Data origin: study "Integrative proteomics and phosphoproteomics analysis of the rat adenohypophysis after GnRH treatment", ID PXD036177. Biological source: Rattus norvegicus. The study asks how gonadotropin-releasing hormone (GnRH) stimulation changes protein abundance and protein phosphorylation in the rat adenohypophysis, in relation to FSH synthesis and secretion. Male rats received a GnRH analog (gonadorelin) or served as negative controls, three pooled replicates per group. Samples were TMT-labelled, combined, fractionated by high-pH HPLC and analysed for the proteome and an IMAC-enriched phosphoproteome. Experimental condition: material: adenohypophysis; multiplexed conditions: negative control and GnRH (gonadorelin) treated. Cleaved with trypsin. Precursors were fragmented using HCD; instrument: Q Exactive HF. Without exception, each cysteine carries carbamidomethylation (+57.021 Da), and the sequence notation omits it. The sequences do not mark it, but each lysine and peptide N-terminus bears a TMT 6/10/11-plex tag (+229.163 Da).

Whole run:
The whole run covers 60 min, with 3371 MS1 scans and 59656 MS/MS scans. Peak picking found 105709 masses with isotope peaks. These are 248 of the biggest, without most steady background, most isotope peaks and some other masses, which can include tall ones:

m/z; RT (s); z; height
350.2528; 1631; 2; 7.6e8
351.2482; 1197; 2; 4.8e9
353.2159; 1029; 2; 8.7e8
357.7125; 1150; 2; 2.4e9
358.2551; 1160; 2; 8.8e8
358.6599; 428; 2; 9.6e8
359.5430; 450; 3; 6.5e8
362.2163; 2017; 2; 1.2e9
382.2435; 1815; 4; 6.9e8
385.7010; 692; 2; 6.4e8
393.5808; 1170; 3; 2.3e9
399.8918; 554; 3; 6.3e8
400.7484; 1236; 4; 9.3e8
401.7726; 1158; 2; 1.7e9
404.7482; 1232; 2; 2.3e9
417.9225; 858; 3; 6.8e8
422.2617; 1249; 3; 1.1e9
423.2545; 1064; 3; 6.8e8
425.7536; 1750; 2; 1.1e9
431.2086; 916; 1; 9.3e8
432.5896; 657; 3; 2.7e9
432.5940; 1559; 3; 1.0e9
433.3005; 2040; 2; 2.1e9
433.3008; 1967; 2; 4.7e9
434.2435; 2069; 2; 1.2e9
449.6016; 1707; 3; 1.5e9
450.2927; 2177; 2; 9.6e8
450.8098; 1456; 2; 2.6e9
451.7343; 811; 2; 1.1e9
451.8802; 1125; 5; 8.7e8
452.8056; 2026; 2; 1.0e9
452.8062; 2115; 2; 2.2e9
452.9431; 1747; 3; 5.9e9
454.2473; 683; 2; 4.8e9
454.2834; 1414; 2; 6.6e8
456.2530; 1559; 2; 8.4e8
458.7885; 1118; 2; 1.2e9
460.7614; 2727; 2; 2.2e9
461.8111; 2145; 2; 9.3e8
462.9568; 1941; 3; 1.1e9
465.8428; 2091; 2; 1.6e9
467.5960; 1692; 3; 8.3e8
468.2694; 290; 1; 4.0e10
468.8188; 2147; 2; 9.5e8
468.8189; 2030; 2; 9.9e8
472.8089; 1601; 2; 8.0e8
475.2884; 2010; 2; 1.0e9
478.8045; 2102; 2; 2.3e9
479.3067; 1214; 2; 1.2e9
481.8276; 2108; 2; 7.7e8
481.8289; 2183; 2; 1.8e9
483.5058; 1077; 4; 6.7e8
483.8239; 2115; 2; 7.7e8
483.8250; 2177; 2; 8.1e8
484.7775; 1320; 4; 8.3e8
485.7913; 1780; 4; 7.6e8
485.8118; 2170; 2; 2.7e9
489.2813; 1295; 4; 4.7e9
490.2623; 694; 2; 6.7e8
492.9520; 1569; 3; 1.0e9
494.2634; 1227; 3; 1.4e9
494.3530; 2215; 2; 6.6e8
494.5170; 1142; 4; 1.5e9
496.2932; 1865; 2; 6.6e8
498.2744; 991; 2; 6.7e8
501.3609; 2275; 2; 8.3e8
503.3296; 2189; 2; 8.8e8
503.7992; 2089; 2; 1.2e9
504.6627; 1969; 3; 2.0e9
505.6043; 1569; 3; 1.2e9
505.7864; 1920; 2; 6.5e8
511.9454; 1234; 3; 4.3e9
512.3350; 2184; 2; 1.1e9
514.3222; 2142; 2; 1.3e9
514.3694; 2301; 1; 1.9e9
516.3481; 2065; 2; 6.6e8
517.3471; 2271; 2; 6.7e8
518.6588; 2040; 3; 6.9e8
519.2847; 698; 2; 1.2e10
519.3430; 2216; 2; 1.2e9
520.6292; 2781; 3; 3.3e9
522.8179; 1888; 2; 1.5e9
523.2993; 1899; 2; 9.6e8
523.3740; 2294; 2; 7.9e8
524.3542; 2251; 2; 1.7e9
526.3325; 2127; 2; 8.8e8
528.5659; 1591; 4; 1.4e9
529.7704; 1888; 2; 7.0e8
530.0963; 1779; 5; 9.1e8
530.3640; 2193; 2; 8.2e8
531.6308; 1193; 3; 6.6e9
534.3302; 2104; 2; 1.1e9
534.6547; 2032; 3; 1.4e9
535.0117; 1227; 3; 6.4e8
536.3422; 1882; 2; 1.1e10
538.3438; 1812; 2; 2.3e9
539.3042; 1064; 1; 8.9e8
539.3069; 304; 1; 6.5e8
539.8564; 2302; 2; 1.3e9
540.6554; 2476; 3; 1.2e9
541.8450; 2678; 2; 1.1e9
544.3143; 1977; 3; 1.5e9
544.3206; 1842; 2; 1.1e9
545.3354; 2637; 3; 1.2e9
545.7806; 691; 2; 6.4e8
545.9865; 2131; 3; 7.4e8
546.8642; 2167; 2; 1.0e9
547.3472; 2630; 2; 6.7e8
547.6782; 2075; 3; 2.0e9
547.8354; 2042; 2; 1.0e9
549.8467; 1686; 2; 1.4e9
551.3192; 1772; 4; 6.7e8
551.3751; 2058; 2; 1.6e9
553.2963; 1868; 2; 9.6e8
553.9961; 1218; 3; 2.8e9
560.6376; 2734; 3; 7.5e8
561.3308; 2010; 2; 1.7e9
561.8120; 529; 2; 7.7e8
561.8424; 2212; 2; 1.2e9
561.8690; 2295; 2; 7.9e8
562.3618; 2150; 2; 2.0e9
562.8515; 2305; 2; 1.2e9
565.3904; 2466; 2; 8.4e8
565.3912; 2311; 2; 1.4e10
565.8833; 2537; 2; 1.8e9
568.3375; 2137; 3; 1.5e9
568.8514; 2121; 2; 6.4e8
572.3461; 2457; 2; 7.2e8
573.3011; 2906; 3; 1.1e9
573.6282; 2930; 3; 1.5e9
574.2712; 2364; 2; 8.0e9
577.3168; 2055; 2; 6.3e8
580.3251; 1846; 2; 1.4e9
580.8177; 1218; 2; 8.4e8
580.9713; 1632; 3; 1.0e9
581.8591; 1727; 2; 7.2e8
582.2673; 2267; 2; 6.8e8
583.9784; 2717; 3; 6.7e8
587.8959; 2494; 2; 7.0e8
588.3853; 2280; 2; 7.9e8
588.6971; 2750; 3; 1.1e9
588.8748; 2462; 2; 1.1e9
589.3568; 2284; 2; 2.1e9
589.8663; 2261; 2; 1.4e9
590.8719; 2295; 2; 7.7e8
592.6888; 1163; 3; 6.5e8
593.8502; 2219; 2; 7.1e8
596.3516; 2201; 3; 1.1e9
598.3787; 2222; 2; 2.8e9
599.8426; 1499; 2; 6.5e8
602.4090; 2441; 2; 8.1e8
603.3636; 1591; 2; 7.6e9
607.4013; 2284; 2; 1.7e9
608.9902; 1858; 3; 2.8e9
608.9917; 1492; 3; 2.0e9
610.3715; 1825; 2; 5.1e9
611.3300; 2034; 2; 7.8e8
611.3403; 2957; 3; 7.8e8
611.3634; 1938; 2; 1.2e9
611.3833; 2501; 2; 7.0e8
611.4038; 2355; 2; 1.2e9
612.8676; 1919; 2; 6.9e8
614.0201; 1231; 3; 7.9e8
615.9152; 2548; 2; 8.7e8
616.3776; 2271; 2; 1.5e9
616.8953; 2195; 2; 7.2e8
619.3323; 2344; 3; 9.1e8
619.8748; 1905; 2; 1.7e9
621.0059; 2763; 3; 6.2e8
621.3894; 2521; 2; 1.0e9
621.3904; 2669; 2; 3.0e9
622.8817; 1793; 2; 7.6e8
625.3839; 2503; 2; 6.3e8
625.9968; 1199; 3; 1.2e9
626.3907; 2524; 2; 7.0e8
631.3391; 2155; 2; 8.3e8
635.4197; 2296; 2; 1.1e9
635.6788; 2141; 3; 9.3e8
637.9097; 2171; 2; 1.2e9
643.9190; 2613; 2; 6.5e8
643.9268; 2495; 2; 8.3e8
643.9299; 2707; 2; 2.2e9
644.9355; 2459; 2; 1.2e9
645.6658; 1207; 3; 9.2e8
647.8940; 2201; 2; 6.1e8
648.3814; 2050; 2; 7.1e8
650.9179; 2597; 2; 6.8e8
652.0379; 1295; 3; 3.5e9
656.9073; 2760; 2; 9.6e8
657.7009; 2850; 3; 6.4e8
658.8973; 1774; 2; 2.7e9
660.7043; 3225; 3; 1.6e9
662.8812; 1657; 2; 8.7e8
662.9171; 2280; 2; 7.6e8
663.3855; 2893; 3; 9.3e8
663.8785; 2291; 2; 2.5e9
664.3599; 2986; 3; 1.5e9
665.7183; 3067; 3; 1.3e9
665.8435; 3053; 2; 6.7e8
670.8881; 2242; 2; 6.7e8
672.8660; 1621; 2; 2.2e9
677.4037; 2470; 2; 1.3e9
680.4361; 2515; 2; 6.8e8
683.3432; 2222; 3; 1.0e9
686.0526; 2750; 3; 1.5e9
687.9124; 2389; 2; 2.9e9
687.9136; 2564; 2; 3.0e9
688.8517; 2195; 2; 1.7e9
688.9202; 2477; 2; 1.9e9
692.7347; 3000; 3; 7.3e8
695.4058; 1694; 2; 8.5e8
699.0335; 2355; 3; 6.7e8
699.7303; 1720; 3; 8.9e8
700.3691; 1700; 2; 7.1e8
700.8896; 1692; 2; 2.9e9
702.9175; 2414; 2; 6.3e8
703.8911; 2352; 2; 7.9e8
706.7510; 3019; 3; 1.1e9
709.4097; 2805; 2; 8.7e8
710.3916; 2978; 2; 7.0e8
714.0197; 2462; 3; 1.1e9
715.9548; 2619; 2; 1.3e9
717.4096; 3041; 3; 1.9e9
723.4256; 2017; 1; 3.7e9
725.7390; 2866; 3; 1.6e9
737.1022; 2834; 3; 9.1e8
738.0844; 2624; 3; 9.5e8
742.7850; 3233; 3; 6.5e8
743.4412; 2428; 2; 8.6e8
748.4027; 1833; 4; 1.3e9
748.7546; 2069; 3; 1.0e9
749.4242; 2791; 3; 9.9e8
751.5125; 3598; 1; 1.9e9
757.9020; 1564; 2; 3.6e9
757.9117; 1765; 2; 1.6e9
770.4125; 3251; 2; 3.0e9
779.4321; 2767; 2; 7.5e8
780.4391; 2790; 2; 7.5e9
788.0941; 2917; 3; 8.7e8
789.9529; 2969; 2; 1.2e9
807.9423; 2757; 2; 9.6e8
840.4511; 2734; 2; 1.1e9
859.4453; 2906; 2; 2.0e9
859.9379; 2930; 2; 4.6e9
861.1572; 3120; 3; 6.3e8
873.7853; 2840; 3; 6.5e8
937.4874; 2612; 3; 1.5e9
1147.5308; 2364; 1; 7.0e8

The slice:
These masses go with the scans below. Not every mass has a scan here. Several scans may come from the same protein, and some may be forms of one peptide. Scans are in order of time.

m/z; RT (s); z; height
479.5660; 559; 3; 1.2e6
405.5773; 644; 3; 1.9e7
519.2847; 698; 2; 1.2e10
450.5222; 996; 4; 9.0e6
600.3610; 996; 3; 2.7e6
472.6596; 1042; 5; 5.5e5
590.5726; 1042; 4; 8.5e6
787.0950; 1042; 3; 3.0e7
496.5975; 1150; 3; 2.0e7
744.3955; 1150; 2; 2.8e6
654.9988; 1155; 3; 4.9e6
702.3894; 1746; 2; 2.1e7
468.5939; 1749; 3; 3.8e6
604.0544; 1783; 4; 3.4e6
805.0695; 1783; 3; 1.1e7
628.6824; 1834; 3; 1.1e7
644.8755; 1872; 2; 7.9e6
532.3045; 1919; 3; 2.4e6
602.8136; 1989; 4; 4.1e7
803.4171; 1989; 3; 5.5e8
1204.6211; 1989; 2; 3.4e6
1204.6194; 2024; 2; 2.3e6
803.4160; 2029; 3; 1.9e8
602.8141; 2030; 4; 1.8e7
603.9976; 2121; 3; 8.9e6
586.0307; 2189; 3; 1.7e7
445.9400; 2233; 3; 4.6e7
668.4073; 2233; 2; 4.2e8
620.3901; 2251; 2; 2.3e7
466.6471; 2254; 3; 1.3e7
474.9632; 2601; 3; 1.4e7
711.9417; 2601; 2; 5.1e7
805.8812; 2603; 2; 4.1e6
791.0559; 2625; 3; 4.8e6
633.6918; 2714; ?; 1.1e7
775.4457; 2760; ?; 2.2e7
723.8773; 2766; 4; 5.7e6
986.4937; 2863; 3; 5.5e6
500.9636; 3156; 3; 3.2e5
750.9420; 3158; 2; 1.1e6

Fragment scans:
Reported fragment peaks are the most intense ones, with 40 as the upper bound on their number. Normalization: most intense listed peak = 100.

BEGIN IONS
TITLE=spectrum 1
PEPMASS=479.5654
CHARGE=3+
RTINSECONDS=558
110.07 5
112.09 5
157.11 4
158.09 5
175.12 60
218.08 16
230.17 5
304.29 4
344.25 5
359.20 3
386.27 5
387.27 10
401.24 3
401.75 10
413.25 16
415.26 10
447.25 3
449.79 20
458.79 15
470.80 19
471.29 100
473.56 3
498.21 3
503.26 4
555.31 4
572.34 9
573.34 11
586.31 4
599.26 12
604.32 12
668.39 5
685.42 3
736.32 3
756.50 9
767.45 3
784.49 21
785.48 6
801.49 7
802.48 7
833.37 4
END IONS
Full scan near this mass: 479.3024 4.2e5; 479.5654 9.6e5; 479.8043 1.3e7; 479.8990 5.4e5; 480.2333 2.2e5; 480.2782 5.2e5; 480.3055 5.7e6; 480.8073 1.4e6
Explained peaks:
- imm(H), 110.07
- imm(R-NH3), 112.09
- y1-H2O, 157.11
- y1-NH3, 158.09
- y1, 175.12
- cleaved tag, 230.17
- precursor-H2O³⁺, 473.56
- y3, 498.21
- b3, 503.26
- b4-H2O, 586.31
- y4, 599.26
- b4, 604.32
- y5, 736.32
- y6, 833.37
Possible identities: {"GESTPHTYCR": "90%"}
Protein: DENN domain containing 4B (Dennd4b, F1LTT7)

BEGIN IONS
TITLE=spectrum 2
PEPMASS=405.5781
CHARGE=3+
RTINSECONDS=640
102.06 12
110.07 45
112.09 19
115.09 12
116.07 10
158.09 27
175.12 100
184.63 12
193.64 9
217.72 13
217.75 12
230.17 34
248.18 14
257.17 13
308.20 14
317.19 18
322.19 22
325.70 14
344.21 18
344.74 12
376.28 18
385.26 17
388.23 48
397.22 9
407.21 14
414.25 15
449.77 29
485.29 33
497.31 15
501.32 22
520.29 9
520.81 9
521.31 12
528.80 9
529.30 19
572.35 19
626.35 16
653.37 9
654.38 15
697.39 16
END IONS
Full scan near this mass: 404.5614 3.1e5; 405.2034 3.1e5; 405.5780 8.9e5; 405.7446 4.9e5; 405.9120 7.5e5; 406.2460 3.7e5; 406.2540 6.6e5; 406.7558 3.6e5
Explained peaks:
- imm(E), 102.06
- imm(R-NH3), 112.09
- y1-NH3, 158.09
- y1, 175.12
- b1²⁺, 193.64
- cleaved tag, 230.17
- y3, 317.19
- b3²⁺, 322.19
- y4, 388.23
- b5²⁺, 414.25
- b6²⁺, 449.77
- b7²⁺, 485.29
- b2-NH3, 497.31
- y5, 501.32
- b8²⁺, 520.81
- b8²⁺ iso1, 521.31
- y6, 572.35
- b3-NH3, 626.35
- b4-NH3, 697.39
Possible identities: {"RQEALAAAR": "80%", "RQEAIAAAR": "15%"}
I/L variants: identical fragment masses.
Protein: Selenoprotein S (Selenos, Q8VHV8)

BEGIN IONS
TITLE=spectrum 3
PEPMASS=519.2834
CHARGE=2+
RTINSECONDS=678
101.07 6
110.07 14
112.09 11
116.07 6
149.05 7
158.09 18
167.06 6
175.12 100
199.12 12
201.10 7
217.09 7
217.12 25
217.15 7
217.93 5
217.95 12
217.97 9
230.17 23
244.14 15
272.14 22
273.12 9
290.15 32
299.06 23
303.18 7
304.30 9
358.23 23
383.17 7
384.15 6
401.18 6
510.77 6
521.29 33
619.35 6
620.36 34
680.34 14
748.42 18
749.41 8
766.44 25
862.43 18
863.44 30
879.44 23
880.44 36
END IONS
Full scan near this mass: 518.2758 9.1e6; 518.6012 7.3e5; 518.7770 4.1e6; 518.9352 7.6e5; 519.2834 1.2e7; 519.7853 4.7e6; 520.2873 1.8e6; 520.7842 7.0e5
Explained peaks: -
Possible identities: not identified

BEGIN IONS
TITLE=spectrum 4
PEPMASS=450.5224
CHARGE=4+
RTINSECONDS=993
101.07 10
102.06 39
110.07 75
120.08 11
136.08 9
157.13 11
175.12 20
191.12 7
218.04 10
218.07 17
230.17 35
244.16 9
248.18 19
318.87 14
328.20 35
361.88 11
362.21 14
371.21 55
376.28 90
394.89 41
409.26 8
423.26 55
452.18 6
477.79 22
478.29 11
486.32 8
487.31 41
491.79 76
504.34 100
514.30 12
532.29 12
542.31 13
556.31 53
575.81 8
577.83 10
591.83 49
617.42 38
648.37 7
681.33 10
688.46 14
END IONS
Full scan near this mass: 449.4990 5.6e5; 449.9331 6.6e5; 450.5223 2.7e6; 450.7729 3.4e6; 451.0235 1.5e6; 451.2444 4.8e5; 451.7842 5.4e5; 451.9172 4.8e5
Explained peaks:
- imm(Q), 101.07
- imm(E), 102.06
- imm(H), 110.07
- cleaved tag, 230.17
- y2-NH3²⁺, 244.16
- b4³⁺, 328.20
- b5³⁺, 371.21
- y1, 376.28
- b6³⁺, 394.89
- b3²⁺, 423.26
- y2-H2O, 486.32
- y2-NH3, 487.31
- b4²⁺, 491.79
- y2, 504.34
- b5²⁺, 556.31
- b6²⁺, 591.83
- y3, 617.42
- b7²⁺, 648.37
- y4, 688.46
Possible identities: {"EKEHEALQK": "99%"}
Protein: Inositol polyphosphate-5-phosphatase F (Inpp5f, A0A8I5ZLP4)

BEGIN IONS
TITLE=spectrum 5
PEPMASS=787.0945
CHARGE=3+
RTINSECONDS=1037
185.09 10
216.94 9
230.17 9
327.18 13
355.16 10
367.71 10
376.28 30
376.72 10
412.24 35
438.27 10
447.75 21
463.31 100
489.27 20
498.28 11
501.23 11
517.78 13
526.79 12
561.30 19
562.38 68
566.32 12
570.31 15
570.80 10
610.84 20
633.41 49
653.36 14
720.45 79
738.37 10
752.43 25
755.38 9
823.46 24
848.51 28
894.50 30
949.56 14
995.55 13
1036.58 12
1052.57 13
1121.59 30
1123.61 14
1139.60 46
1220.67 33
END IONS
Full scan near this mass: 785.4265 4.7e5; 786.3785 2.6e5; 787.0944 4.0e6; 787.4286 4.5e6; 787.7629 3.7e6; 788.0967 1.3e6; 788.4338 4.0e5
Explained peaks:
- int SP, 185.09
- cleaved tag, 230.17
- b4²⁺, 327.18
- b5-H2O²⁺, 367.71
- y1, 376.28
- b5²⁺, 376.72
- b6²⁺, 412.24
- b2, 438.27
- b7²⁺, 447.75
- y2, 463.31
- b8-H2O²⁺, 489.27
- b8²⁺, 498.28
- int PSSTQ, 501.23
- b9-H2O²⁺, 517.78
- b9²⁺, 526.79
- b10-H2O²⁺, 561.30
- y3, 562.38
- b3, 566.32
- y10²⁺, 610.84
- y4, 633.41
- b4, 653.36
- y5, 720.45
- b5, 752.43
- b6, 823.46
- y6, 848.51
- b7, 894.50
- y7, 949.56
- b8, 995.55
- y8, 1036.58
- b9, 1052.57
- b10-H2O, 1121.59
- y9, 1123.61
- b10, 1139.60
- y10, 1220.67
Possible identities: {"AHQSVAATGSPSSTQSAVSK": "99%"}
Protein: NADH dehydrogenase [ubiquinone] iron-sulfur protein 7, mitochondrial (Ndufs7, A6K8N6)

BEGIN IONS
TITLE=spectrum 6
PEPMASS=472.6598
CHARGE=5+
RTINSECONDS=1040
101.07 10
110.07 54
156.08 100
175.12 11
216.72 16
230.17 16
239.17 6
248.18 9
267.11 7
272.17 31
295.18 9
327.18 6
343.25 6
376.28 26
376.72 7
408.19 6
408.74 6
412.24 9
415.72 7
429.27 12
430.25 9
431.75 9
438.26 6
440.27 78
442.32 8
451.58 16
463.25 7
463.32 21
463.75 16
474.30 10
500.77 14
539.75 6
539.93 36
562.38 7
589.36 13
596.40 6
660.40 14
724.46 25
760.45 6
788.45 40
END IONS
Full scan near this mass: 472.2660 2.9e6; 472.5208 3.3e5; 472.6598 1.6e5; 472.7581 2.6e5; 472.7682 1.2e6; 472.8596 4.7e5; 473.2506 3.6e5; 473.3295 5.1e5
Same neutral mass as scan 5, at another charge and at about the same time. Shared peaks include that scan's b2, b4²⁺, b5²⁺, b6²⁺, y1 and y3.
Explained peaks:
- imm(Q), 101.07
- imm(H), 110.07
- cleaved tag, 230.17
- b4²⁺, 327.18
- y1, 376.28
- b5²⁺, 376.72
- b6²⁺, 412.24
- b2, 438.26
- y3, 562.38
Possible identities: {"AHQSVAATGSPSSTQSAVSK": "90%"}
Protein: NADH dehydrogenase [ubiquinone] iron-sulfur protein 7, mitochondrial (Ndufs7, A6K8N6)

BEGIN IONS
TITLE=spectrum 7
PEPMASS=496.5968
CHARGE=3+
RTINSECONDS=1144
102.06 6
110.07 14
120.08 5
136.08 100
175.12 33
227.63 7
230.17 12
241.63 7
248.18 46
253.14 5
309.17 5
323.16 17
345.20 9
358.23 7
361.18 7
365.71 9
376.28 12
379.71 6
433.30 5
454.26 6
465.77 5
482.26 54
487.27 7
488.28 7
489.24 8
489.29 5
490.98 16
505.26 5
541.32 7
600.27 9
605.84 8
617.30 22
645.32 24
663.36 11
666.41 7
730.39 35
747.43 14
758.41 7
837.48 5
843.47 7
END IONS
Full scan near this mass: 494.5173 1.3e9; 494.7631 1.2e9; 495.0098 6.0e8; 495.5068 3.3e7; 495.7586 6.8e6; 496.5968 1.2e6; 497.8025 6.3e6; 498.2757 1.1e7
Explained peaks:
- imm(E), 102.06
- imm(H), 110.07
- imm(Y), 136.08
- y1, 175.12
- cleaved tag, 230.17
- b2²⁺, 241.63
- b3²⁺, 323.16
- b1, 345.20
- y3, 361.18
- b4²⁺, 379.71
- a2, 454.26
- b2, 482.26
- y4, 489.24
- y5-NH3, 600.27
- y5, 617.30
- b3, 645.32
- y6, 730.39
- b4, 758.41
- y7, 843.47
Possible identities: {"DHYILQQGER": "90%"}
Protein: Inositol polyphosphate-5-phosphatase F (Inpp5f, A0A8I5ZLP4)

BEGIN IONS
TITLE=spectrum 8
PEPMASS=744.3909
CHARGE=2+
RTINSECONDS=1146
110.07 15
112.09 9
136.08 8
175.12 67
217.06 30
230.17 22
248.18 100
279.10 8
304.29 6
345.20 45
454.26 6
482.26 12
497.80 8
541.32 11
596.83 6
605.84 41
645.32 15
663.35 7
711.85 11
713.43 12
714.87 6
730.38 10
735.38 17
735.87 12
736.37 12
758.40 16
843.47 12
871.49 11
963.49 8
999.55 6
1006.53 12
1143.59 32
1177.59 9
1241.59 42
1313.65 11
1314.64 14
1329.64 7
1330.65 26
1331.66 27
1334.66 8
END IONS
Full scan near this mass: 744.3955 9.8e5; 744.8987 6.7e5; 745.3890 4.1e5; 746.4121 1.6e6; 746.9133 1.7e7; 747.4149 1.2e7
The same neutral mass as scan 7, at another charge and at about the same time. Shared peaks include that scan's b1, b2, b3, b4, y1, y6 and y7.
Explained peaks:
- imm(H), 110.07
- imm(R-NH3), 112.09
- imm(Y), 136.08
- y1, 175.12
- cleaved tag, 230.17
- b1, 345.20
- a2, 454.26
- b2, 482.26
- b3, 645.32
- y6, 730.38
- precursor-H2O²⁺, 735.38
- b4, 758.40
- y7, 843.47
- b5, 871.49
- b6, 999.55
- y8, 1006.53
- y9, 1143.59
Possible identities: {"DHYILQQGER": "90%"}
Protein: Inositol polyphosphate-5-phosphatase F (Inpp5f, A0A8I5ZLP4)

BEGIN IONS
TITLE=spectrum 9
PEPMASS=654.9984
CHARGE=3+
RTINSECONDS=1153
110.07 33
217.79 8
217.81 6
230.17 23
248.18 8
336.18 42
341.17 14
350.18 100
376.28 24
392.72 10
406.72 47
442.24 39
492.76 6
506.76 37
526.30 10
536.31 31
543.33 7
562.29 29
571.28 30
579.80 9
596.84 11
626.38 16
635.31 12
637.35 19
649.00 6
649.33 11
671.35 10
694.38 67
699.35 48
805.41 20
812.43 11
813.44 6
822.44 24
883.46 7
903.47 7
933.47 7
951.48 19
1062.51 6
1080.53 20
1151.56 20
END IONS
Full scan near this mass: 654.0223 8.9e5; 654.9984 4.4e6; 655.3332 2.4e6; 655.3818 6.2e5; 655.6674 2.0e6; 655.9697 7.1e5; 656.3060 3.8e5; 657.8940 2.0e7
Explained peaks:
- imm(H), 110.07
- cleaved tag, 230.17
- b5-H2O²⁺, 341.17
- b5²⁺, 350.18
- y1, 376.28
- b6²⁺, 406.72
- b7²⁺, 442.24
- b8²⁺, 506.76
- y2, 536.31
- b4, 562.29
- b9²⁺, 571.28
- b10²⁺, 635.31
- y3, 637.35
- precursor-H2O³⁺, 649.00
- precursor-NH3³⁺, 649.33
- a5, 671.35
- y4, 694.38
- b5, 699.35
- y5-NH3, 805.41
- b6, 812.43
- y5, 822.44
- b7, 883.46
- y6-H2O, 933.47
- y6, 951.48
- y7-H2O, 1062.51
- y7, 1080.53
- y8, 1151.56
Possible identities: {"MGGSHLAEEQGTCK": "99%"}
Protein: Longevity assurance homolog 5 (S. cerevisiae) (Predicted), isoform CRA_a (Cers5, A6KCH5)

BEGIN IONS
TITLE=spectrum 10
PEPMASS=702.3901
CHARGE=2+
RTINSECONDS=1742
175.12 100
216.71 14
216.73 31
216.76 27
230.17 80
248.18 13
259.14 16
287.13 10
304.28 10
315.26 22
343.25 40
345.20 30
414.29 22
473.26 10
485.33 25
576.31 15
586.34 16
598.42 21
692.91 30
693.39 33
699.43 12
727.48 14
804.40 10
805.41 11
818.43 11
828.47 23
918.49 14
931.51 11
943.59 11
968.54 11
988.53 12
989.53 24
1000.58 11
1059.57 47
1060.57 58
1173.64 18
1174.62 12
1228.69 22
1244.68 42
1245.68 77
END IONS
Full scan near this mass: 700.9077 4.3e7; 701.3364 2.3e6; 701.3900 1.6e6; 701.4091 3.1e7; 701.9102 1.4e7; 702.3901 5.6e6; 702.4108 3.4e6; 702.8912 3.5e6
Explained peaks:
- y1, 175.12
- cleaved tag, 230.17
- y2-NH3, 259.14
- b1, 345.20
- b2, 473.26
- y6, 576.31
- b3, 586.34
- precursor-H2O²⁺, 693.39
- b4, 699.43
- y8, 818.43
- b5, 828.47
- y9, 931.51
- b7-H2O, 968.54
- y10, 1059.57
- y10 iso1, 1060.57
Possible identities: {"DQLLEASAATR": "99%"}
Protein: Inositol 1,4,5-trisphosphate-gated calcium channel ITPR1 (Itpr1, P29994)

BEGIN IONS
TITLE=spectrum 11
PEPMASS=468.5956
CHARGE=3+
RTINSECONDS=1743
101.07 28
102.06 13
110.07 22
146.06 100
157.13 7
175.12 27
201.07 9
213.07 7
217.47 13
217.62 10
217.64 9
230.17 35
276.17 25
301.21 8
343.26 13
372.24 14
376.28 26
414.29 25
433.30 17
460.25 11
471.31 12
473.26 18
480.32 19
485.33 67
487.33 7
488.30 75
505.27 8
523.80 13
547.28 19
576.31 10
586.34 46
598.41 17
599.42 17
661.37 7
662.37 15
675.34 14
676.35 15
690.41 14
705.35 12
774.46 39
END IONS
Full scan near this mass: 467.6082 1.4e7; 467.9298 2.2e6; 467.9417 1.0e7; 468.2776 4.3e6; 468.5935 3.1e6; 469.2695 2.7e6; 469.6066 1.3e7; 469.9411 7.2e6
The same neutral mass as scan 10, in a different charge state and at about the same time. The peaks in common include scan 10's b2, b3, y1 and y6.
Explained peaks:
- imm(Q), 101.07
- imm(E), 102.06
- y1, 175.12
- cleaved tag, 230.17
- y2, 276.17
- b2, 473.26
- y5, 505.27
- y6, 576.31
- b3, 586.34
- y7, 705.35
Possible identities: {"DQLLEASAATR": "99%"}
Protein: Inositol 1,4,5-trisphosphate-gated calcium channel ITPR1 (Itpr1, P29994)
Probable second peptide in the scan: LAAIQQSGVER (3+), giving b2 414.29, y4 460.25, b3 485.33, y5 547.28, b4 598.41, y6 675.34

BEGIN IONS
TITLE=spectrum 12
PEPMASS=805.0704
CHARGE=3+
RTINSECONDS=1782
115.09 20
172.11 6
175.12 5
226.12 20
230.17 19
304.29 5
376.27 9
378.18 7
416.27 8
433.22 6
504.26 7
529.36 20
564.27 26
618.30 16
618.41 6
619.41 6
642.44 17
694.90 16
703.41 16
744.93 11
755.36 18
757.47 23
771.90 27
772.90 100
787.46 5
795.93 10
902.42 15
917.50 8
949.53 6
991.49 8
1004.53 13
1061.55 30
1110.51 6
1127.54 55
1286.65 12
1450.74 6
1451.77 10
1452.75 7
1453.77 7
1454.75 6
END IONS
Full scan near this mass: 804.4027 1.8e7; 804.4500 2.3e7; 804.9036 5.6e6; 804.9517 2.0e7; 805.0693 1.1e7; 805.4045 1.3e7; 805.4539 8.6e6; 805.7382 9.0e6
Explained peaks:
- y1, 175.12
- int PQ, 226.12
- cleaved tag, 230.17
- y7²⁺, 378.18
- b2, 416.27
- y4, 433.22
- y5, 504.26
- b3, 529.36
- y10²⁺, 564.27
- y6, 618.30
- b4, 642.44
- y7, 755.36
- b5, 757.47
- y8, 902.42
- b6, 917.50
- b7, 1004.53
- b8, 1061.55
- y10-NH3, 1110.51
- y10, 1127.54
- b10, 1286.65
Possible identities: {"SVIIDCSGPQPQFHNAGSNR": "99%"}
Protein: Similar to human chromosome 17 open reading frame 75 (C10h17orf75, D3ZEJ9)

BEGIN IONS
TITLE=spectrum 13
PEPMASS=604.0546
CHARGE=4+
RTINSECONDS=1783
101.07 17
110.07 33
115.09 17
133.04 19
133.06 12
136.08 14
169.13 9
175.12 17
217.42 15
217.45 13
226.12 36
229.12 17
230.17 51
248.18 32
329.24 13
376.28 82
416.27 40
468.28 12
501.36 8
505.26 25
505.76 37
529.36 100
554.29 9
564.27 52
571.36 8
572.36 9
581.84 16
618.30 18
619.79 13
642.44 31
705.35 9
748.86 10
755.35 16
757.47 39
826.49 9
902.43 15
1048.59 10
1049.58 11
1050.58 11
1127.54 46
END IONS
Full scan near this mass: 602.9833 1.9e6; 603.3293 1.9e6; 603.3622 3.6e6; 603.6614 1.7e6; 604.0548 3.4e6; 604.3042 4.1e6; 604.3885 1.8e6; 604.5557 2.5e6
The same neutral mass as scan 12, at another charge and at about the same time. The peaks in common include scan 12's b4, b5, y1, y6, y7, y8, y10 and y10²⁺.
Explained peaks:
- imm(Q), 101.07
- imm(H), 110.07
- imm(C(cam)), 133.04
- y1, 175.12
- int PQ, 226.12
- int ID, 229.12
- cleaved tag, 230.17
- b2, 416.27
- a3, 501.36
- b3, 529.36
- y10²⁺, 564.27
- y6, 618.30
- y11-NH3²⁺, 619.79
- b4, 642.44
- y13²⁺, 705.35
- y14²⁺, 748.86
- y7, 755.35
- b5, 757.47
- y8, 902.43
- y10, 1127.54
Possible identities: {"SVIIDCSGPQPQFHNAGSNR": "98%"}
Protein: Similar to human chromosome 17 open reading frame 75 (C10h17orf75, D3ZEJ9)

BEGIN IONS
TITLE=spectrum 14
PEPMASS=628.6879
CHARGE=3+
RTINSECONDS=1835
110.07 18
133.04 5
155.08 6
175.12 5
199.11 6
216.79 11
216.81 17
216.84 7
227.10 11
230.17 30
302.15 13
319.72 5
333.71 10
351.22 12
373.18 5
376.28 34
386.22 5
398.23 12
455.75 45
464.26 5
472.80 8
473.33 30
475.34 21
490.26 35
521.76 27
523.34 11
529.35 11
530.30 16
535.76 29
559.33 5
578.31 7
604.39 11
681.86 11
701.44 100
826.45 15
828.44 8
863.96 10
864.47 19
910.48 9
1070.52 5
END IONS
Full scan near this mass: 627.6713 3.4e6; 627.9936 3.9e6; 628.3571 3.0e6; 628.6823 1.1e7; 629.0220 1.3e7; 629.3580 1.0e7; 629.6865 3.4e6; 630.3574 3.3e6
Explained peaks:
- imm(H), 110.07
- imm(C(cam)), 133.04
- int PE-CO, 199.11
- int PE, 227.10
- cleaved tag, 230.17
- b4²⁺, 333.71
- y4²⁺, 351.22
- y1, 376.28
- b5²⁺, 398.23
- b6²⁺, 455.75
- y2, 475.34
- b3, 529.35
- b7²⁺, 535.76
- y3, 604.39
- y4, 701.44
- b6, 910.48
- b7, 1070.52
Possible identities: {"VVTHEDCIPEVK": "90%"}
Protein: Inositol 1,4,5-trisphosphate-gated calcium channel ITPR1 (Itpr1, P29994)

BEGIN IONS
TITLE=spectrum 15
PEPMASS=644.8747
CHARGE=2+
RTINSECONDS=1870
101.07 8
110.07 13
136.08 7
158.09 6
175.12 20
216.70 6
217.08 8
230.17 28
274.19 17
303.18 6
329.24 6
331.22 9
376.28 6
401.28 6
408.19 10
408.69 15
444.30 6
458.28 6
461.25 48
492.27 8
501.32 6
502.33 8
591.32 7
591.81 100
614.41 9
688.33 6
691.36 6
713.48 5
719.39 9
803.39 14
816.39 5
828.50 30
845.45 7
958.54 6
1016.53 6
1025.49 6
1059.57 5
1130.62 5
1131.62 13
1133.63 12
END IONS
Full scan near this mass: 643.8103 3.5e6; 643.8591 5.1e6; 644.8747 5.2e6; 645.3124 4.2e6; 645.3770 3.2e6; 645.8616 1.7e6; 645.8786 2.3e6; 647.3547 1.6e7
Explained peaks:
- imm(Q), 101.07
- y1-NH3, 158.09
- y1, 175.12
- cleaved tag, 230.17
- y2, 303.18
- b1, 331.22
- b2, 444.30
- y4, 461.25
- b3, 501.32
- b4, 614.41
- b5, 713.48
- b6, 828.50
- y8, 845.45
- y9, 958.54
Possible identities: {"TLGLVDTGQR": "99%"}
Protein: Plasma membrane ascorbate-dependent reductase CYBRD1 (Cybrd1, Q5RKJ2)

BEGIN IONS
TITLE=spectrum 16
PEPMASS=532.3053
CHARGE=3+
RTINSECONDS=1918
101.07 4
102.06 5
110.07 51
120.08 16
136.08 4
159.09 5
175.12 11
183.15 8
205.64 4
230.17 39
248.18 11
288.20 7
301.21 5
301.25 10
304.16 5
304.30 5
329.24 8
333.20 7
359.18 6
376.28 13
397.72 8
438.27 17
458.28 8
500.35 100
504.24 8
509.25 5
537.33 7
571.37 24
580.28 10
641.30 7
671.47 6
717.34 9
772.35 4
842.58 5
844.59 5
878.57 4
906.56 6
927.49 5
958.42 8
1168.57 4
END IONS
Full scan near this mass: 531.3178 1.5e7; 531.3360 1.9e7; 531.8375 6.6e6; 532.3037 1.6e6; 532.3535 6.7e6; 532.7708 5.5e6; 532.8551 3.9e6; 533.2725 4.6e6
Explained peaks:
- imm(E), 102.06
- imm(H), 110.07
- imm(Y), 136.08
- y1, 175.12
- cleaved tag, 230.17
- y6²⁺, 359.18
- b2, 458.28
- y4, 509.25
- b3, 571.37
- y5, 580.28
- y6, 717.34
- y8, 927.49
Possible identities: {"EVLPPIHAYGNR": "98%"}
Protein: Protein fem-1 homolog B (Fem1b, P0C6P7)

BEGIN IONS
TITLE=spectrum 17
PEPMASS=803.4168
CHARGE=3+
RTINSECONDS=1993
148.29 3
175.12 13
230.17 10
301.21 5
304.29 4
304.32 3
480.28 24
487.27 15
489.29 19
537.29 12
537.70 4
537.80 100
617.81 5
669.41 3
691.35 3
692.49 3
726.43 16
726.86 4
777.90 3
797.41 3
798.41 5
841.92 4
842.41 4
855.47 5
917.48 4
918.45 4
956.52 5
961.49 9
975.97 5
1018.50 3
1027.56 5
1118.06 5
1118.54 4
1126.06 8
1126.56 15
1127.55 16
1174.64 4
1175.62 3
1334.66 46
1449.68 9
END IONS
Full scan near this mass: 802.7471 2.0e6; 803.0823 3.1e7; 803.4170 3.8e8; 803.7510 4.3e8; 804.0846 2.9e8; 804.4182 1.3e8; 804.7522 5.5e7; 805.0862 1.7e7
Explained peaks:
- y1, 175.12
- cleaved tag, 230.17
- b1, 301.21
- b5²⁺, 480.28
- b3, 487.27
- b6²⁺, 537.80
- b7²⁺, 617.81
- y6, 669.41
- b8²⁺, 691.35
- y7, 726.43
- b9²⁺, 726.86
- precursor-H2O³⁺, 797.41
- b11²⁺, 841.92
- y8, 855.47
- y9, 956.52
- y15²⁺, 961.49
- b14²⁺, 975.97
- y10, 1027.56
- y11, 1174.64
- y12, 1334.66
- y13, 1449.68
Possible identities: {"AADKDN(deam)CFATEGPNLVAR": "99%"}
Protein: Albumin (Alb, P02770)

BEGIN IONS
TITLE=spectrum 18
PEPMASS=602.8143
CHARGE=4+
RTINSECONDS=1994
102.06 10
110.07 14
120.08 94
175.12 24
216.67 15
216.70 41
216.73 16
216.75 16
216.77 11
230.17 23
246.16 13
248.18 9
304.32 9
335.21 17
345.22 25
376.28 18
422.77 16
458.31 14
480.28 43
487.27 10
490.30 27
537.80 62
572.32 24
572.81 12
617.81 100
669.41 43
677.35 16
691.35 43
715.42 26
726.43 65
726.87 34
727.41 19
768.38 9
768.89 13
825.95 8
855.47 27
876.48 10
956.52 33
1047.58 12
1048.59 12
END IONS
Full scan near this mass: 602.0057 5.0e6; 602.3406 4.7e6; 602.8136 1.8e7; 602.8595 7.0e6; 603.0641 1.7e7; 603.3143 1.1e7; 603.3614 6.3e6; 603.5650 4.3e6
The same neutral mass as scan 17, at another charge and at about the same time. Shared peaks include scan 17's b7²⁺, b8²⁺, b9²⁺, y1, y6, y7, y8 and y9.
Explained peaks:
- imm(E), 102.06
- imm(F), 120.08
- y1, 175.12
- cleaved tag, 230.17
- y2, 246.16
- y6²⁺, 335.21
- y3, 345.22
- b4²⁺, 422.77
- y4, 458.31
- b5²⁺, 480.28
- b3, 487.27
- b6²⁺, 537.80
- b7²⁺, 617.81
- y6, 669.41
- b8²⁺, 691.35
- y7, 726.43
- b9²⁺, 726.87
- b10-H2O²⁺, 768.38
- b10-H2O²⁺ iso1, 768.89
- y8, 855.47
- y9, 956.52
Possible identities: {"AADKDN(deam)CFATEGPNLVAR": "99%"}
Protein: Albumin (Alb, P02770)

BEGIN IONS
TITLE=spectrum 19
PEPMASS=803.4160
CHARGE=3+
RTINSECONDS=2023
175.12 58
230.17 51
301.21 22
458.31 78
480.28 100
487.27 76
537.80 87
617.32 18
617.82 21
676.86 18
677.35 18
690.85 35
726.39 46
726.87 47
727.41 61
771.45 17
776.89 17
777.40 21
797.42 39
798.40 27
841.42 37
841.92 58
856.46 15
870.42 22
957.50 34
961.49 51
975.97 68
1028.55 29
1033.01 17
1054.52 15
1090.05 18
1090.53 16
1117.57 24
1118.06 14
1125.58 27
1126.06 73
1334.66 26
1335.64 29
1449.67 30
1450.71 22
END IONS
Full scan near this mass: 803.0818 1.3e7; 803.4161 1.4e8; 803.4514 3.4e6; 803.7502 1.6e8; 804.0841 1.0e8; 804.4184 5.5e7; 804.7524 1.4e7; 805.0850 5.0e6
Same neutral mass as scan 18, at another charge and at about the same time. A modification may sit on another residue here, which would move the fragments between the two sites. Recurring here: that scan's b3, b5²⁺, y1 and y4.
Explained peaks:
- y1, 175.12
- cleaved tag, 230.17
- b1, 301.21
- y4, 458.31
- b5²⁺, 480.28
- b3, 487.27
- b7²⁺, 617.32
- b8²⁺, 690.85
- y7, 727.41
- b10²⁺, 776.89
- b10²⁺ iso1, 777.40
- precursor-H2O³⁺, 797.42
- b11²⁺, 841.42
- b11²⁺ iso1, 841.92
- y8, 856.46
- y9, 957.50
- y15²⁺, 961.49
- b14²⁺, 975.97
- y10, 1028.55
- y17²⁺, 1054.52
- b17²⁺, 1117.57
- y12, 1335.64
- y13, 1449.67
Possible identities: {"AADKDNCFATEGPN(deam)LVAR": "98%"}
Protein: Albumin (Alb, P02770)

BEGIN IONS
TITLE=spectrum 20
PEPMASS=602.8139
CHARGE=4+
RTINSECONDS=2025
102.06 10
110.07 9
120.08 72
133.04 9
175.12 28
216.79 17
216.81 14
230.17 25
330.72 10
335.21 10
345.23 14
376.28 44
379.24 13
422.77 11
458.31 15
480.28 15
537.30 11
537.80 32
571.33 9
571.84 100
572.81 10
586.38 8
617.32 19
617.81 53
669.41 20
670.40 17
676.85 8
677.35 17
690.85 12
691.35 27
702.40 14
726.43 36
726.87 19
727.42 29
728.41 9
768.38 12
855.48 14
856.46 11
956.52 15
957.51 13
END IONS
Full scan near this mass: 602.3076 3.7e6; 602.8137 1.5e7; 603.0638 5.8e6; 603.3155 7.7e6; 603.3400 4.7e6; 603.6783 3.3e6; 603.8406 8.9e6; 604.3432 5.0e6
Same neutral mass as scan 19, in a different charge state and at about the same time. A modification may sit on another residue here, which would move the fragments between the two sites. Recurring here: scan 19's b5²⁺, y1 and y4.
Explained peaks:
- imm(E), 102.06
- imm(F), 120.08
- imm(C(cam)), 133.04
- y1, 175.12
- cleaved tag, 230.17
- y6²⁺, 335.21
- y3, 345.23
- b4²⁺, 422.77
- y4, 458.31
- b5²⁺, 480.28
- b6²⁺, 537.80
- b7²⁺, 617.81
- y6, 669.41
- b8²⁺, 691.35
- y7, 726.43
- b9²⁺, 726.87
- b10-H2O²⁺, 768.38
- y8, 855.48
- y9, 956.52
Possible identities: {"AADKDN(deam)CFATEGPNLVAR": "95%"}
Protein: Albumin (Alb, P02770)

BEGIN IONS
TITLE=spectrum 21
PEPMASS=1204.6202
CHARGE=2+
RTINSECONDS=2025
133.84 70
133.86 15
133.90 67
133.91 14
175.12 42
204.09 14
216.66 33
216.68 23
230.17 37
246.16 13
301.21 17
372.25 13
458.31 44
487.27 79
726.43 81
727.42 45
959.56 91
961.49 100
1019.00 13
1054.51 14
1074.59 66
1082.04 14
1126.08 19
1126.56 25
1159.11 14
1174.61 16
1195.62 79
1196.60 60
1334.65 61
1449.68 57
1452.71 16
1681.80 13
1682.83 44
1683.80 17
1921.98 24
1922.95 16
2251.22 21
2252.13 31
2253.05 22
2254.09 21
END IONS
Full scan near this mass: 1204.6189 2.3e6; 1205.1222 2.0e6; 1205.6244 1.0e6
The same neutral mass as scan 19, in a different charge state and at about the same time. A modification may sit on another residue here, which would move the fragments between the two sites. The peaks in common include that scan's b1, b3, y1, y4, y13, y15²⁺ and y17²⁺.
Explained peaks:
- y1, 175.12
- cleaved tag, 230.17
- y2, 246.16
- b1, 301.21
- b2, 372.25
- y4, 458.31
- b3, 487.27
- y7, 726.43
- b5, 959.56
- y15²⁺, 961.49
- y16²⁺, 1019.00
- y17²⁺, 1054.51
- b6, 1074.59
- b16²⁺, 1082.04
- precursor-H2O²⁺, 1195.62
- y12, 1334.65
- y13, 1449.68
- b9, 1452.71
- b11, 1682.83
- y15, 1921.98
Possible identities: {"AADKDN(deam)CFATEGPNLVAR": "99%"}
Protein: Albumin (Alb, P02770)

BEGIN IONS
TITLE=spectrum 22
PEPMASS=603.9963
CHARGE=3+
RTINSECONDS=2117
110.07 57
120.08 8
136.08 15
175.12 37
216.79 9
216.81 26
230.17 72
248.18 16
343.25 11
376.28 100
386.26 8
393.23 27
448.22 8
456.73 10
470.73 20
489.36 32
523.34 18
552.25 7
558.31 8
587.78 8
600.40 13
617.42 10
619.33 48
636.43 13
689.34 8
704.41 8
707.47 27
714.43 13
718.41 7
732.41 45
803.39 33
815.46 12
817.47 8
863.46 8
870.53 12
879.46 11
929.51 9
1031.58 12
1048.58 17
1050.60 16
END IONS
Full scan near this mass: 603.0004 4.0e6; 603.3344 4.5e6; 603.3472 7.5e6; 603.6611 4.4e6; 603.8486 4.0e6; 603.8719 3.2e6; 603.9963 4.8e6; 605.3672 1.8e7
Explained peaks:
- imm(H), 110.07
- imm(F), 120.08
- imm(Y), 136.08
- cleaved tag, 230.17
- y1, 376.28
- b6²⁺, 470.73
- y2, 523.34
- b7²⁺, 552.25
- b3, 558.31
- b8²⁺, 587.78
- y3, 636.43
- b4, 689.34
- y4, 707.47
- b5, 803.39
- y5, 870.53
Possible identities: {"QAEMNHYALFK": "99%"}
Protein: Similar to human chromosome 17 open reading frame 75 (C10h17orf75, D3ZEJ9)

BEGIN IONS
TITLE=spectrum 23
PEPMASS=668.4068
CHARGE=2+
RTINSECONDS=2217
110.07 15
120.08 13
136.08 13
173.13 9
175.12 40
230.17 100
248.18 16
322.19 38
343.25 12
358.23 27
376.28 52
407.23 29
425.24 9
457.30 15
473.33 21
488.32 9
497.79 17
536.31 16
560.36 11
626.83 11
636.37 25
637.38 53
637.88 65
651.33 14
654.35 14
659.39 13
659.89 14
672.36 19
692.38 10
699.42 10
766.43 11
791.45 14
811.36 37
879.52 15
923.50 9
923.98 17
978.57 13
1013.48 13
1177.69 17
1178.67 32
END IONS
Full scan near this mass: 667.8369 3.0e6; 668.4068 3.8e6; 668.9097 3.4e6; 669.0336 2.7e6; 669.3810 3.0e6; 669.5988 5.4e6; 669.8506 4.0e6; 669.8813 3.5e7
Explained peaks:
- imm(F), 120.08
- cleaved tag, 230.17
- b1, 358.23
- y1, 376.28
- b2, 457.30
- y3, 637.38
- precursor-H2O²⁺, 659.39
- precursor-NH3²⁺, 659.89
- b4, 699.42
- y4, 766.43
- y5, 879.52
- y6, 978.57
Possible identities: {"QVLENFK": "99%"}
Protein: Similar to human chromosome 17 open reading frame 75 (C10h17orf75, D3ZEJ9)

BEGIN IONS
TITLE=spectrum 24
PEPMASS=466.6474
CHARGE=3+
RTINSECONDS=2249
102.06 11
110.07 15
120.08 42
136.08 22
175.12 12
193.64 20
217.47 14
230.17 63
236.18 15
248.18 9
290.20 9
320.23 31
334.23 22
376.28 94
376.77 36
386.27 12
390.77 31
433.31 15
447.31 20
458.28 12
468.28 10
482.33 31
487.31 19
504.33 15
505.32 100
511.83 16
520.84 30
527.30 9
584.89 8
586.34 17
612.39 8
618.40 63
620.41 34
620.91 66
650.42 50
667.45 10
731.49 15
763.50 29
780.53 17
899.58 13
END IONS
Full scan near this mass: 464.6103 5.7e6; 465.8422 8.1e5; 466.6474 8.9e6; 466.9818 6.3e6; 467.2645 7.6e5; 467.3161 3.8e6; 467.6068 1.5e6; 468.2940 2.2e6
Explained peaks:
- imm(E), 102.06
- b1²⁺, 193.64
- cleaved tag, 230.17
- b3-NH3²⁺, 290.20
- b4²⁺, 334.23
- y1, 376.28
- b1, 386.27
- b5²⁺, 390.77
- b6²⁺, 447.31
- b2-NH3, 482.33
- y2-H2O, 487.31
- y2, 505.32
- b7²⁺, 511.83
- y3, 618.40
- b4-NH3, 650.42
- b4, 667.45
- y4, 731.49
- b5-NH3, 763.50
- b5, 780.53
- y6, 899.58
Possible identities: {"RLPALLEK": "99%"}
Protein: Inositol 1,4,5-trisphosphate-gated calcium channel ITPR1 (Itpr1, P29994) (or a close relative)

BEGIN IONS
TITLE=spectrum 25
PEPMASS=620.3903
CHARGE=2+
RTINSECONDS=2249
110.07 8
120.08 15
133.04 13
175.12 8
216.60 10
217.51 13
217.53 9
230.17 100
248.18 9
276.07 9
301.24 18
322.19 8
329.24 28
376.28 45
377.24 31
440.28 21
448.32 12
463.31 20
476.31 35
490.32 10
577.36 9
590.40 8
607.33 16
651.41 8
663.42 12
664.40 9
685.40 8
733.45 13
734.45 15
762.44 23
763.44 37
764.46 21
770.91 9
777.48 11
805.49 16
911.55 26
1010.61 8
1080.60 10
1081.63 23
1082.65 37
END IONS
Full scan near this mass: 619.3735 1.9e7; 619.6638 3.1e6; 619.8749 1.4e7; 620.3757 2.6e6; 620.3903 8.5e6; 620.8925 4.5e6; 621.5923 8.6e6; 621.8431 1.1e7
Explained peaks:
- imm(F), 120.08
- cleaved tag, 230.17
- a1, 301.24
- b1, 329.24
- y1, 376.28
- a2, 448.32
- y2, 463.31
- b2, 476.31
- b3, 577.36
- y4, 663.42
- b4, 664.40
- y5, 764.46
- b5, 777.48
- y6, 911.55
Possible identities: {"VFTSISK": "99%"}
Protein: Longevity assurance homolog 5 (S. cerevisiae) (Predicted), isoform CRA_a (Cers5, A6KCH5)

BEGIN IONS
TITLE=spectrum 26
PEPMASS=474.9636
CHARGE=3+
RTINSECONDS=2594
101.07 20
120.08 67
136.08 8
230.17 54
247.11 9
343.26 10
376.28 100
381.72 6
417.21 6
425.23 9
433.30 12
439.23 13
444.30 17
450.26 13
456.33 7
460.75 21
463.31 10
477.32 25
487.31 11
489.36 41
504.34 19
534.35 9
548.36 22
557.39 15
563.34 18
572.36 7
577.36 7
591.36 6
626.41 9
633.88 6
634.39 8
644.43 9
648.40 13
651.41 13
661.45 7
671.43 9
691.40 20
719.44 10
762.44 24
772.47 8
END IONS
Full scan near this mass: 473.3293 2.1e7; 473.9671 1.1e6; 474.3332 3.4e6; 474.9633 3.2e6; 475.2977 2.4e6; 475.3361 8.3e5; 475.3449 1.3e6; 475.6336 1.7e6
Explained peaks:
- imm(Q), 101.07
- imm(Y), 136.08
- cleaved tag, 230.17
- y1, 376.28
- b2, 450.26
- y2, 477.32
- y3, 548.36
- b3, 563.34
- y4, 661.45
- b4, 691.40
- b5, 762.44
Possible identities: {"GYLQALATK": "99%"}
Protein: non-specific serine/threonine protein kinase (Cdc42bpg, D3Z837)

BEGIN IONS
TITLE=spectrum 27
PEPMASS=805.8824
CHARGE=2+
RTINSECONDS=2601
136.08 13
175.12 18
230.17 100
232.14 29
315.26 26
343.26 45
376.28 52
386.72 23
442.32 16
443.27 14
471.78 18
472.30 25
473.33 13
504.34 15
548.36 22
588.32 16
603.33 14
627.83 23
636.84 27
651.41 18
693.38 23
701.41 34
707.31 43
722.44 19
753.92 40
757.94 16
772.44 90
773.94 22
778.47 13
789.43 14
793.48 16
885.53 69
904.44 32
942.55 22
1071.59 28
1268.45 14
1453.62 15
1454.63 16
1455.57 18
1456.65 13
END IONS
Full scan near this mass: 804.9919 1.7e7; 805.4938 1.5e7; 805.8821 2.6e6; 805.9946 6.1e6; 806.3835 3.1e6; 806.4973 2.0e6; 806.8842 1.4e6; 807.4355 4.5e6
Explained peaks:
- y1, 175.12
- cleaved tag, 230.17
- y2, 232.14
- a1, 315.26
- b1, 343.26
- b2, 472.30
- b3, 603.33
- y6, 707.31
- b5, 904.44
Possible identities: {"IEMWDSMQEGR": "99%"}
Protein: Selenoprotein S (Selenos, Q8VHV8)

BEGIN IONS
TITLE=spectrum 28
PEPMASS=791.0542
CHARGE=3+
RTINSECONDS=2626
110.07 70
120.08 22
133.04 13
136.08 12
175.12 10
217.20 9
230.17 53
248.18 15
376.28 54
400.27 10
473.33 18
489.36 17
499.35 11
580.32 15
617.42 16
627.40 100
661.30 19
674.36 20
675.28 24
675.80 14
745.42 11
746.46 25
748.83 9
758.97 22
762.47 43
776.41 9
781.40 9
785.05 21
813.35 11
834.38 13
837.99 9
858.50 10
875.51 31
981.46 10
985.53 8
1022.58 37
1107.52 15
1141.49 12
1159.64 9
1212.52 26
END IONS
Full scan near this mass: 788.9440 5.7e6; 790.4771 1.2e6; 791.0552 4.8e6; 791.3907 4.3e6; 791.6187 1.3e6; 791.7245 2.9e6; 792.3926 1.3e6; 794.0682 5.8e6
Explained peaks:
- imm(H), 110.07
- imm(F), 120.08
- imm(C(cam)), 133.04
- cleaved tag, 230.17
- y1, 376.28
- y2, 489.36
- y7²⁺, 580.32
- y3, 617.42
- b4, 674.36
- y4, 746.46
- b10²⁺, 748.83
- precursor-H2O³⁺, 785.05
- b11²⁺, 813.35
- b5, 834.38
- y5, 875.51
- b6, 981.46
- y6, 1022.58
- b7, 1141.49
- y7, 1159.64
- b8, 1212.52
Possible identities: {"ETVDCFCAHFEEQLK": "99%"}
Protein: Inositol polyphosphate-5-phosphatase F (Inpp5f, A0A8I5ZLP4)

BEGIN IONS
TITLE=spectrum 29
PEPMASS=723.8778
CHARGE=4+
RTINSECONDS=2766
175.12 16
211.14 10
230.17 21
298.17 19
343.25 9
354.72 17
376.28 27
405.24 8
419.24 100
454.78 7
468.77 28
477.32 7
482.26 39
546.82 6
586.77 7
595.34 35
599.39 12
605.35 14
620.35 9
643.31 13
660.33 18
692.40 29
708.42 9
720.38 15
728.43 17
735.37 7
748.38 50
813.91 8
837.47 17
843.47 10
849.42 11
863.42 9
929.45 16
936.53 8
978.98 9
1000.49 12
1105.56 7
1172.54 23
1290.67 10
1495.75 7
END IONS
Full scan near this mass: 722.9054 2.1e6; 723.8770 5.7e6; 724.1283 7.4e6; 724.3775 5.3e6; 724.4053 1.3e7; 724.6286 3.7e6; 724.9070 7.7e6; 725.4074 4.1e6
Explained peaks:
- int PL, 211.14
- cleaved tag, 230.17
- b3²⁺, 298.17
- b4²⁺, 354.72
- y1, 376.28
- b5²⁺, 419.24
- b6²⁺, 468.77
- b2, 482.26
- b8²⁺, 546.82
- y8²⁺, 586.77
- b3, 595.34
- y3, 620.35
- y9²⁺, 643.31
- b4, 708.42
- y4, 735.37
- y11²⁺, 748.38
- y12²⁺, 813.91
- b5, 837.47
- y5, 863.42
- y15²⁺, 929.45
- b6, 936.53
- y16²⁺, 978.98
- y6, 1000.49
- y8, 1172.54
- y11, 1495.75
Possible identities: {"DHIIEVVGSSMPLIGDHQDEDK": "99%"}
Protein: Synapsin-1 (Syn1, P09951)
Probable second peptide in the scan: LFDDEPTIIR (2+), giving y1 175.12, y5 599.39, b3 605.35, b4 720.38, y6 728.43, b5 849.42, y9 1105.56

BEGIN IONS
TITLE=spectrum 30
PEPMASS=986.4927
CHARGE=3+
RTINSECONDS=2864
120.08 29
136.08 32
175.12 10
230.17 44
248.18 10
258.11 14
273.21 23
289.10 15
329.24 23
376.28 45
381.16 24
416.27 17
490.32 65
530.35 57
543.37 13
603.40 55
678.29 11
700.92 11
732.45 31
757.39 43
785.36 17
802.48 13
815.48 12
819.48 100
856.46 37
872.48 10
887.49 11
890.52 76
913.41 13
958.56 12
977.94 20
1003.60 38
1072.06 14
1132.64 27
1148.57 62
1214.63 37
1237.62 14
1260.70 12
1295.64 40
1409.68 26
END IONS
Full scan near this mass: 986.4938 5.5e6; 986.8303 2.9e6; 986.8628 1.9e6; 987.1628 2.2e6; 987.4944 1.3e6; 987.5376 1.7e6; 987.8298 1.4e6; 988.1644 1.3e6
Explained peaks:
- imm(F), 120.08
- imm(Y), 136.08
- cleaved tag, 230.17
- int QE, 258.11
- int CQ, 289.10
- b1, 329.24
- y1, 376.28
- b2, 416.27
- y2, 490.32
- y3, 603.40
- y4, 732.45
- b5, 757.39
- y5, 819.48
- b6, 856.46
- y6, 890.52
- y7, 1003.60
- y8, 1132.64
- b8, 1148.57
- y9, 1260.70
- b9, 1295.64
- b10, 1409.68
Possible identities: {"VSPEDVEYFNCQQELASELNK": "99%"}
Protein: Chromodomain helicase DNA binding protein 2 (Chd2, A0A0G2KA92)

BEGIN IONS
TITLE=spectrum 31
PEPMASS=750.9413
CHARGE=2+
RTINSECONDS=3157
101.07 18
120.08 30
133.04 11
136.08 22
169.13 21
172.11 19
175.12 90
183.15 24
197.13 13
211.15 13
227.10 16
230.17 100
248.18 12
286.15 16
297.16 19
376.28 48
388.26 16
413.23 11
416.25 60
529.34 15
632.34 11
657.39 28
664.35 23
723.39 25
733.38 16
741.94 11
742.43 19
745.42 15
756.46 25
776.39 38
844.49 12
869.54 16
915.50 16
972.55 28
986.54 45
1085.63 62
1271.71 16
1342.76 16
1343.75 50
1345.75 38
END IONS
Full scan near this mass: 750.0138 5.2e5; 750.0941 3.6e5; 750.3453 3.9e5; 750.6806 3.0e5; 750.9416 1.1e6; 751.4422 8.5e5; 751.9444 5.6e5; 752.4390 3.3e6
Explained peaks:
- imm(Q), 101.07
- y1, 175.12
- cleaved tag, 230.17
- y2-NH3, 286.15
- a1, 388.26
- b1, 416.25
- b2, 529.34
- y5, 632.34
- b3, 657.39
- precursor-H2O²⁺, 741.94
- precursor-NH3²⁺, 742.43
- y6, 745.42
- b4, 756.46
- y7, 844.49
- b5, 869.54
- y8, 972.55
- b7, 1085.63
Possible identities: {"WLQVLSELQR": "99%"}
Protein: non-specific serine/threonine protein kinase (Cdc42bpg, D3Z837)

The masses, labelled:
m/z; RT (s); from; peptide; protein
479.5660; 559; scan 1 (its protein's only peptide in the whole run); GESTPHTYCR; Dennd4b (rests on one peptide)
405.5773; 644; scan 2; RQEALAAAR (I or L uncertain); Selenos
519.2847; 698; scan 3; no label; -
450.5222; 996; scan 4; EKEHEALQK; Inpp5f
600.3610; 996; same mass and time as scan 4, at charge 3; EKEHEALQK; Inpp5f
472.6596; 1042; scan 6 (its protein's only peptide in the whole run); AHQSVAATGSPSSTQSAVSK; Ndufs7 (rests on one peptide)
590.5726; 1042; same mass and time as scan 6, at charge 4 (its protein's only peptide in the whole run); AHQSVAATGSPSSTQSAVSK; Ndufs7 (rests on one peptide)
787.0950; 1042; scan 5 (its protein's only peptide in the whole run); AHQSVAATGSPSSTQSAVSK; Ndufs7 (rests on one peptide)
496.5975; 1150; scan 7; DHYILQQGER; Inpp5f
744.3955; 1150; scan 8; DHYILQQGER; Inpp5f
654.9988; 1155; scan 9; MGGSHLAEEQGTCK; Cers5
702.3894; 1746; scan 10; DQLLEASAATR; Itpr1
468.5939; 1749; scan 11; DQLLEASAATR; Itpr1
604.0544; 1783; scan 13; SVIIDCSGPQPQFHNAGSNR; C10h17orf75
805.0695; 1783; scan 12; SVIIDCSGPQPQFHNAGSNR; C10h17orf75
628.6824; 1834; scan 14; VVTHEDCIPEVK; Itpr1
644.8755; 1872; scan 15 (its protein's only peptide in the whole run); TLGLVDTGQR; Cybrd1 (rests on one peptide)
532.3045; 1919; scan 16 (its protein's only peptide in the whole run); EVLPPIHAYGNR; Fem1b (rests on one peptide)
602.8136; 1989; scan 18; AADKDN(deam)CFATEGPNLVAR; Alb
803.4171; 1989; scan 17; AADKDN(deam)CFATEGPNLVAR; Alb
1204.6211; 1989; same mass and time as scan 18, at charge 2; AADKDN(deam)CFATEGPNLVAR; Alb
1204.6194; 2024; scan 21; AADKDN(deam)CFATEGPNLVAR; Alb
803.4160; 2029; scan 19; AADKDNCFATEGPN(deam)LVAR; Alb
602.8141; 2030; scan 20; AADKDN(deam)CFATEGPNLVAR; Alb
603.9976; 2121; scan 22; QAEMNHYALFK; C10h17orf75
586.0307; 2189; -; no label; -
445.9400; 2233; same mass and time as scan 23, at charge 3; QVLENFK; C10h17orf75
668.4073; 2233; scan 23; QVLENFK; C10h17orf75
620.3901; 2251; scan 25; VFTSISK; Cers5
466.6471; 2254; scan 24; RLPALLEK; Itpr1 (or a close relative)
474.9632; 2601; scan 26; GYLQALATK; Cdc42bpg
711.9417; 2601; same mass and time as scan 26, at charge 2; GYLQALATK; Cdc42bpg
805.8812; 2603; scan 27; IEMWDSMQEGR; Selenos
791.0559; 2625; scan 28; ETVDCFCAHFEEQLK; Inpp5f
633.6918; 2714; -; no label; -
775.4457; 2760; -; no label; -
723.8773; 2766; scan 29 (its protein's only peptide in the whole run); DHIIEVVGSSMPLIGDHQDEDK; Syn1 (rests on one peptide)
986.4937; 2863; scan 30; VSPEDVEYFNCQQELASELNK; Chd2
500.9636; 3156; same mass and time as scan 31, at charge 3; WLQVLSELQR; Cdc42bpg
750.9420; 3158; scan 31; WLQVLSELQR; Cdc42bpg

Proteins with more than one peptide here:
- Scans 2 and 27: 2 peptides of Selenoprotein S (Selenos, Q8VHV8). These scans cover residues 78-86 and 116-126 of its 190 residues.
- Scans 4, 7, 8 and 28: 3 peptides of Inositol polyphosphate-5-phosphatase F (Inpp5f, A0A8I5ZLP4). These scans cover residues 8-17, 362-376 and 590-598 of its 1140 residues.
- Scans 9 and 25: 2 peptides of Longevity assurance homolog 5 (S. cerevisiae) (Predicted), isoform CRA_a (Cers5, A6KCH5). These scans cover residues 95-101 and 419-432 of its 449 residues.
- Scans 10, 11, 14 and 24: 3 peptides of Inositol 1,4,5-trisphosphate-gated calcium channel ITPR1 (Itpr1, P29994). These scans cover residues 137-144, 1409-1420 and 1914-1924 of its 2750 residues. 1 of the peptides could also come from a close relative.
- Scans 12, 13, 22 and 23: 3 peptides of Similar to human chromosome 17 open reading frame 75 (C10h17orf75, D3ZEJ9). These scans cover residues 386-405, 428-434 and 450-460 of its 504 residues.
- Scans 26 and 31: 2 peptides of non-specific serine/threonine protein kinase (Cdc42bpg, D3Z837). These scans cover residues 702-710 and 1063-1072 of its 1557 residues.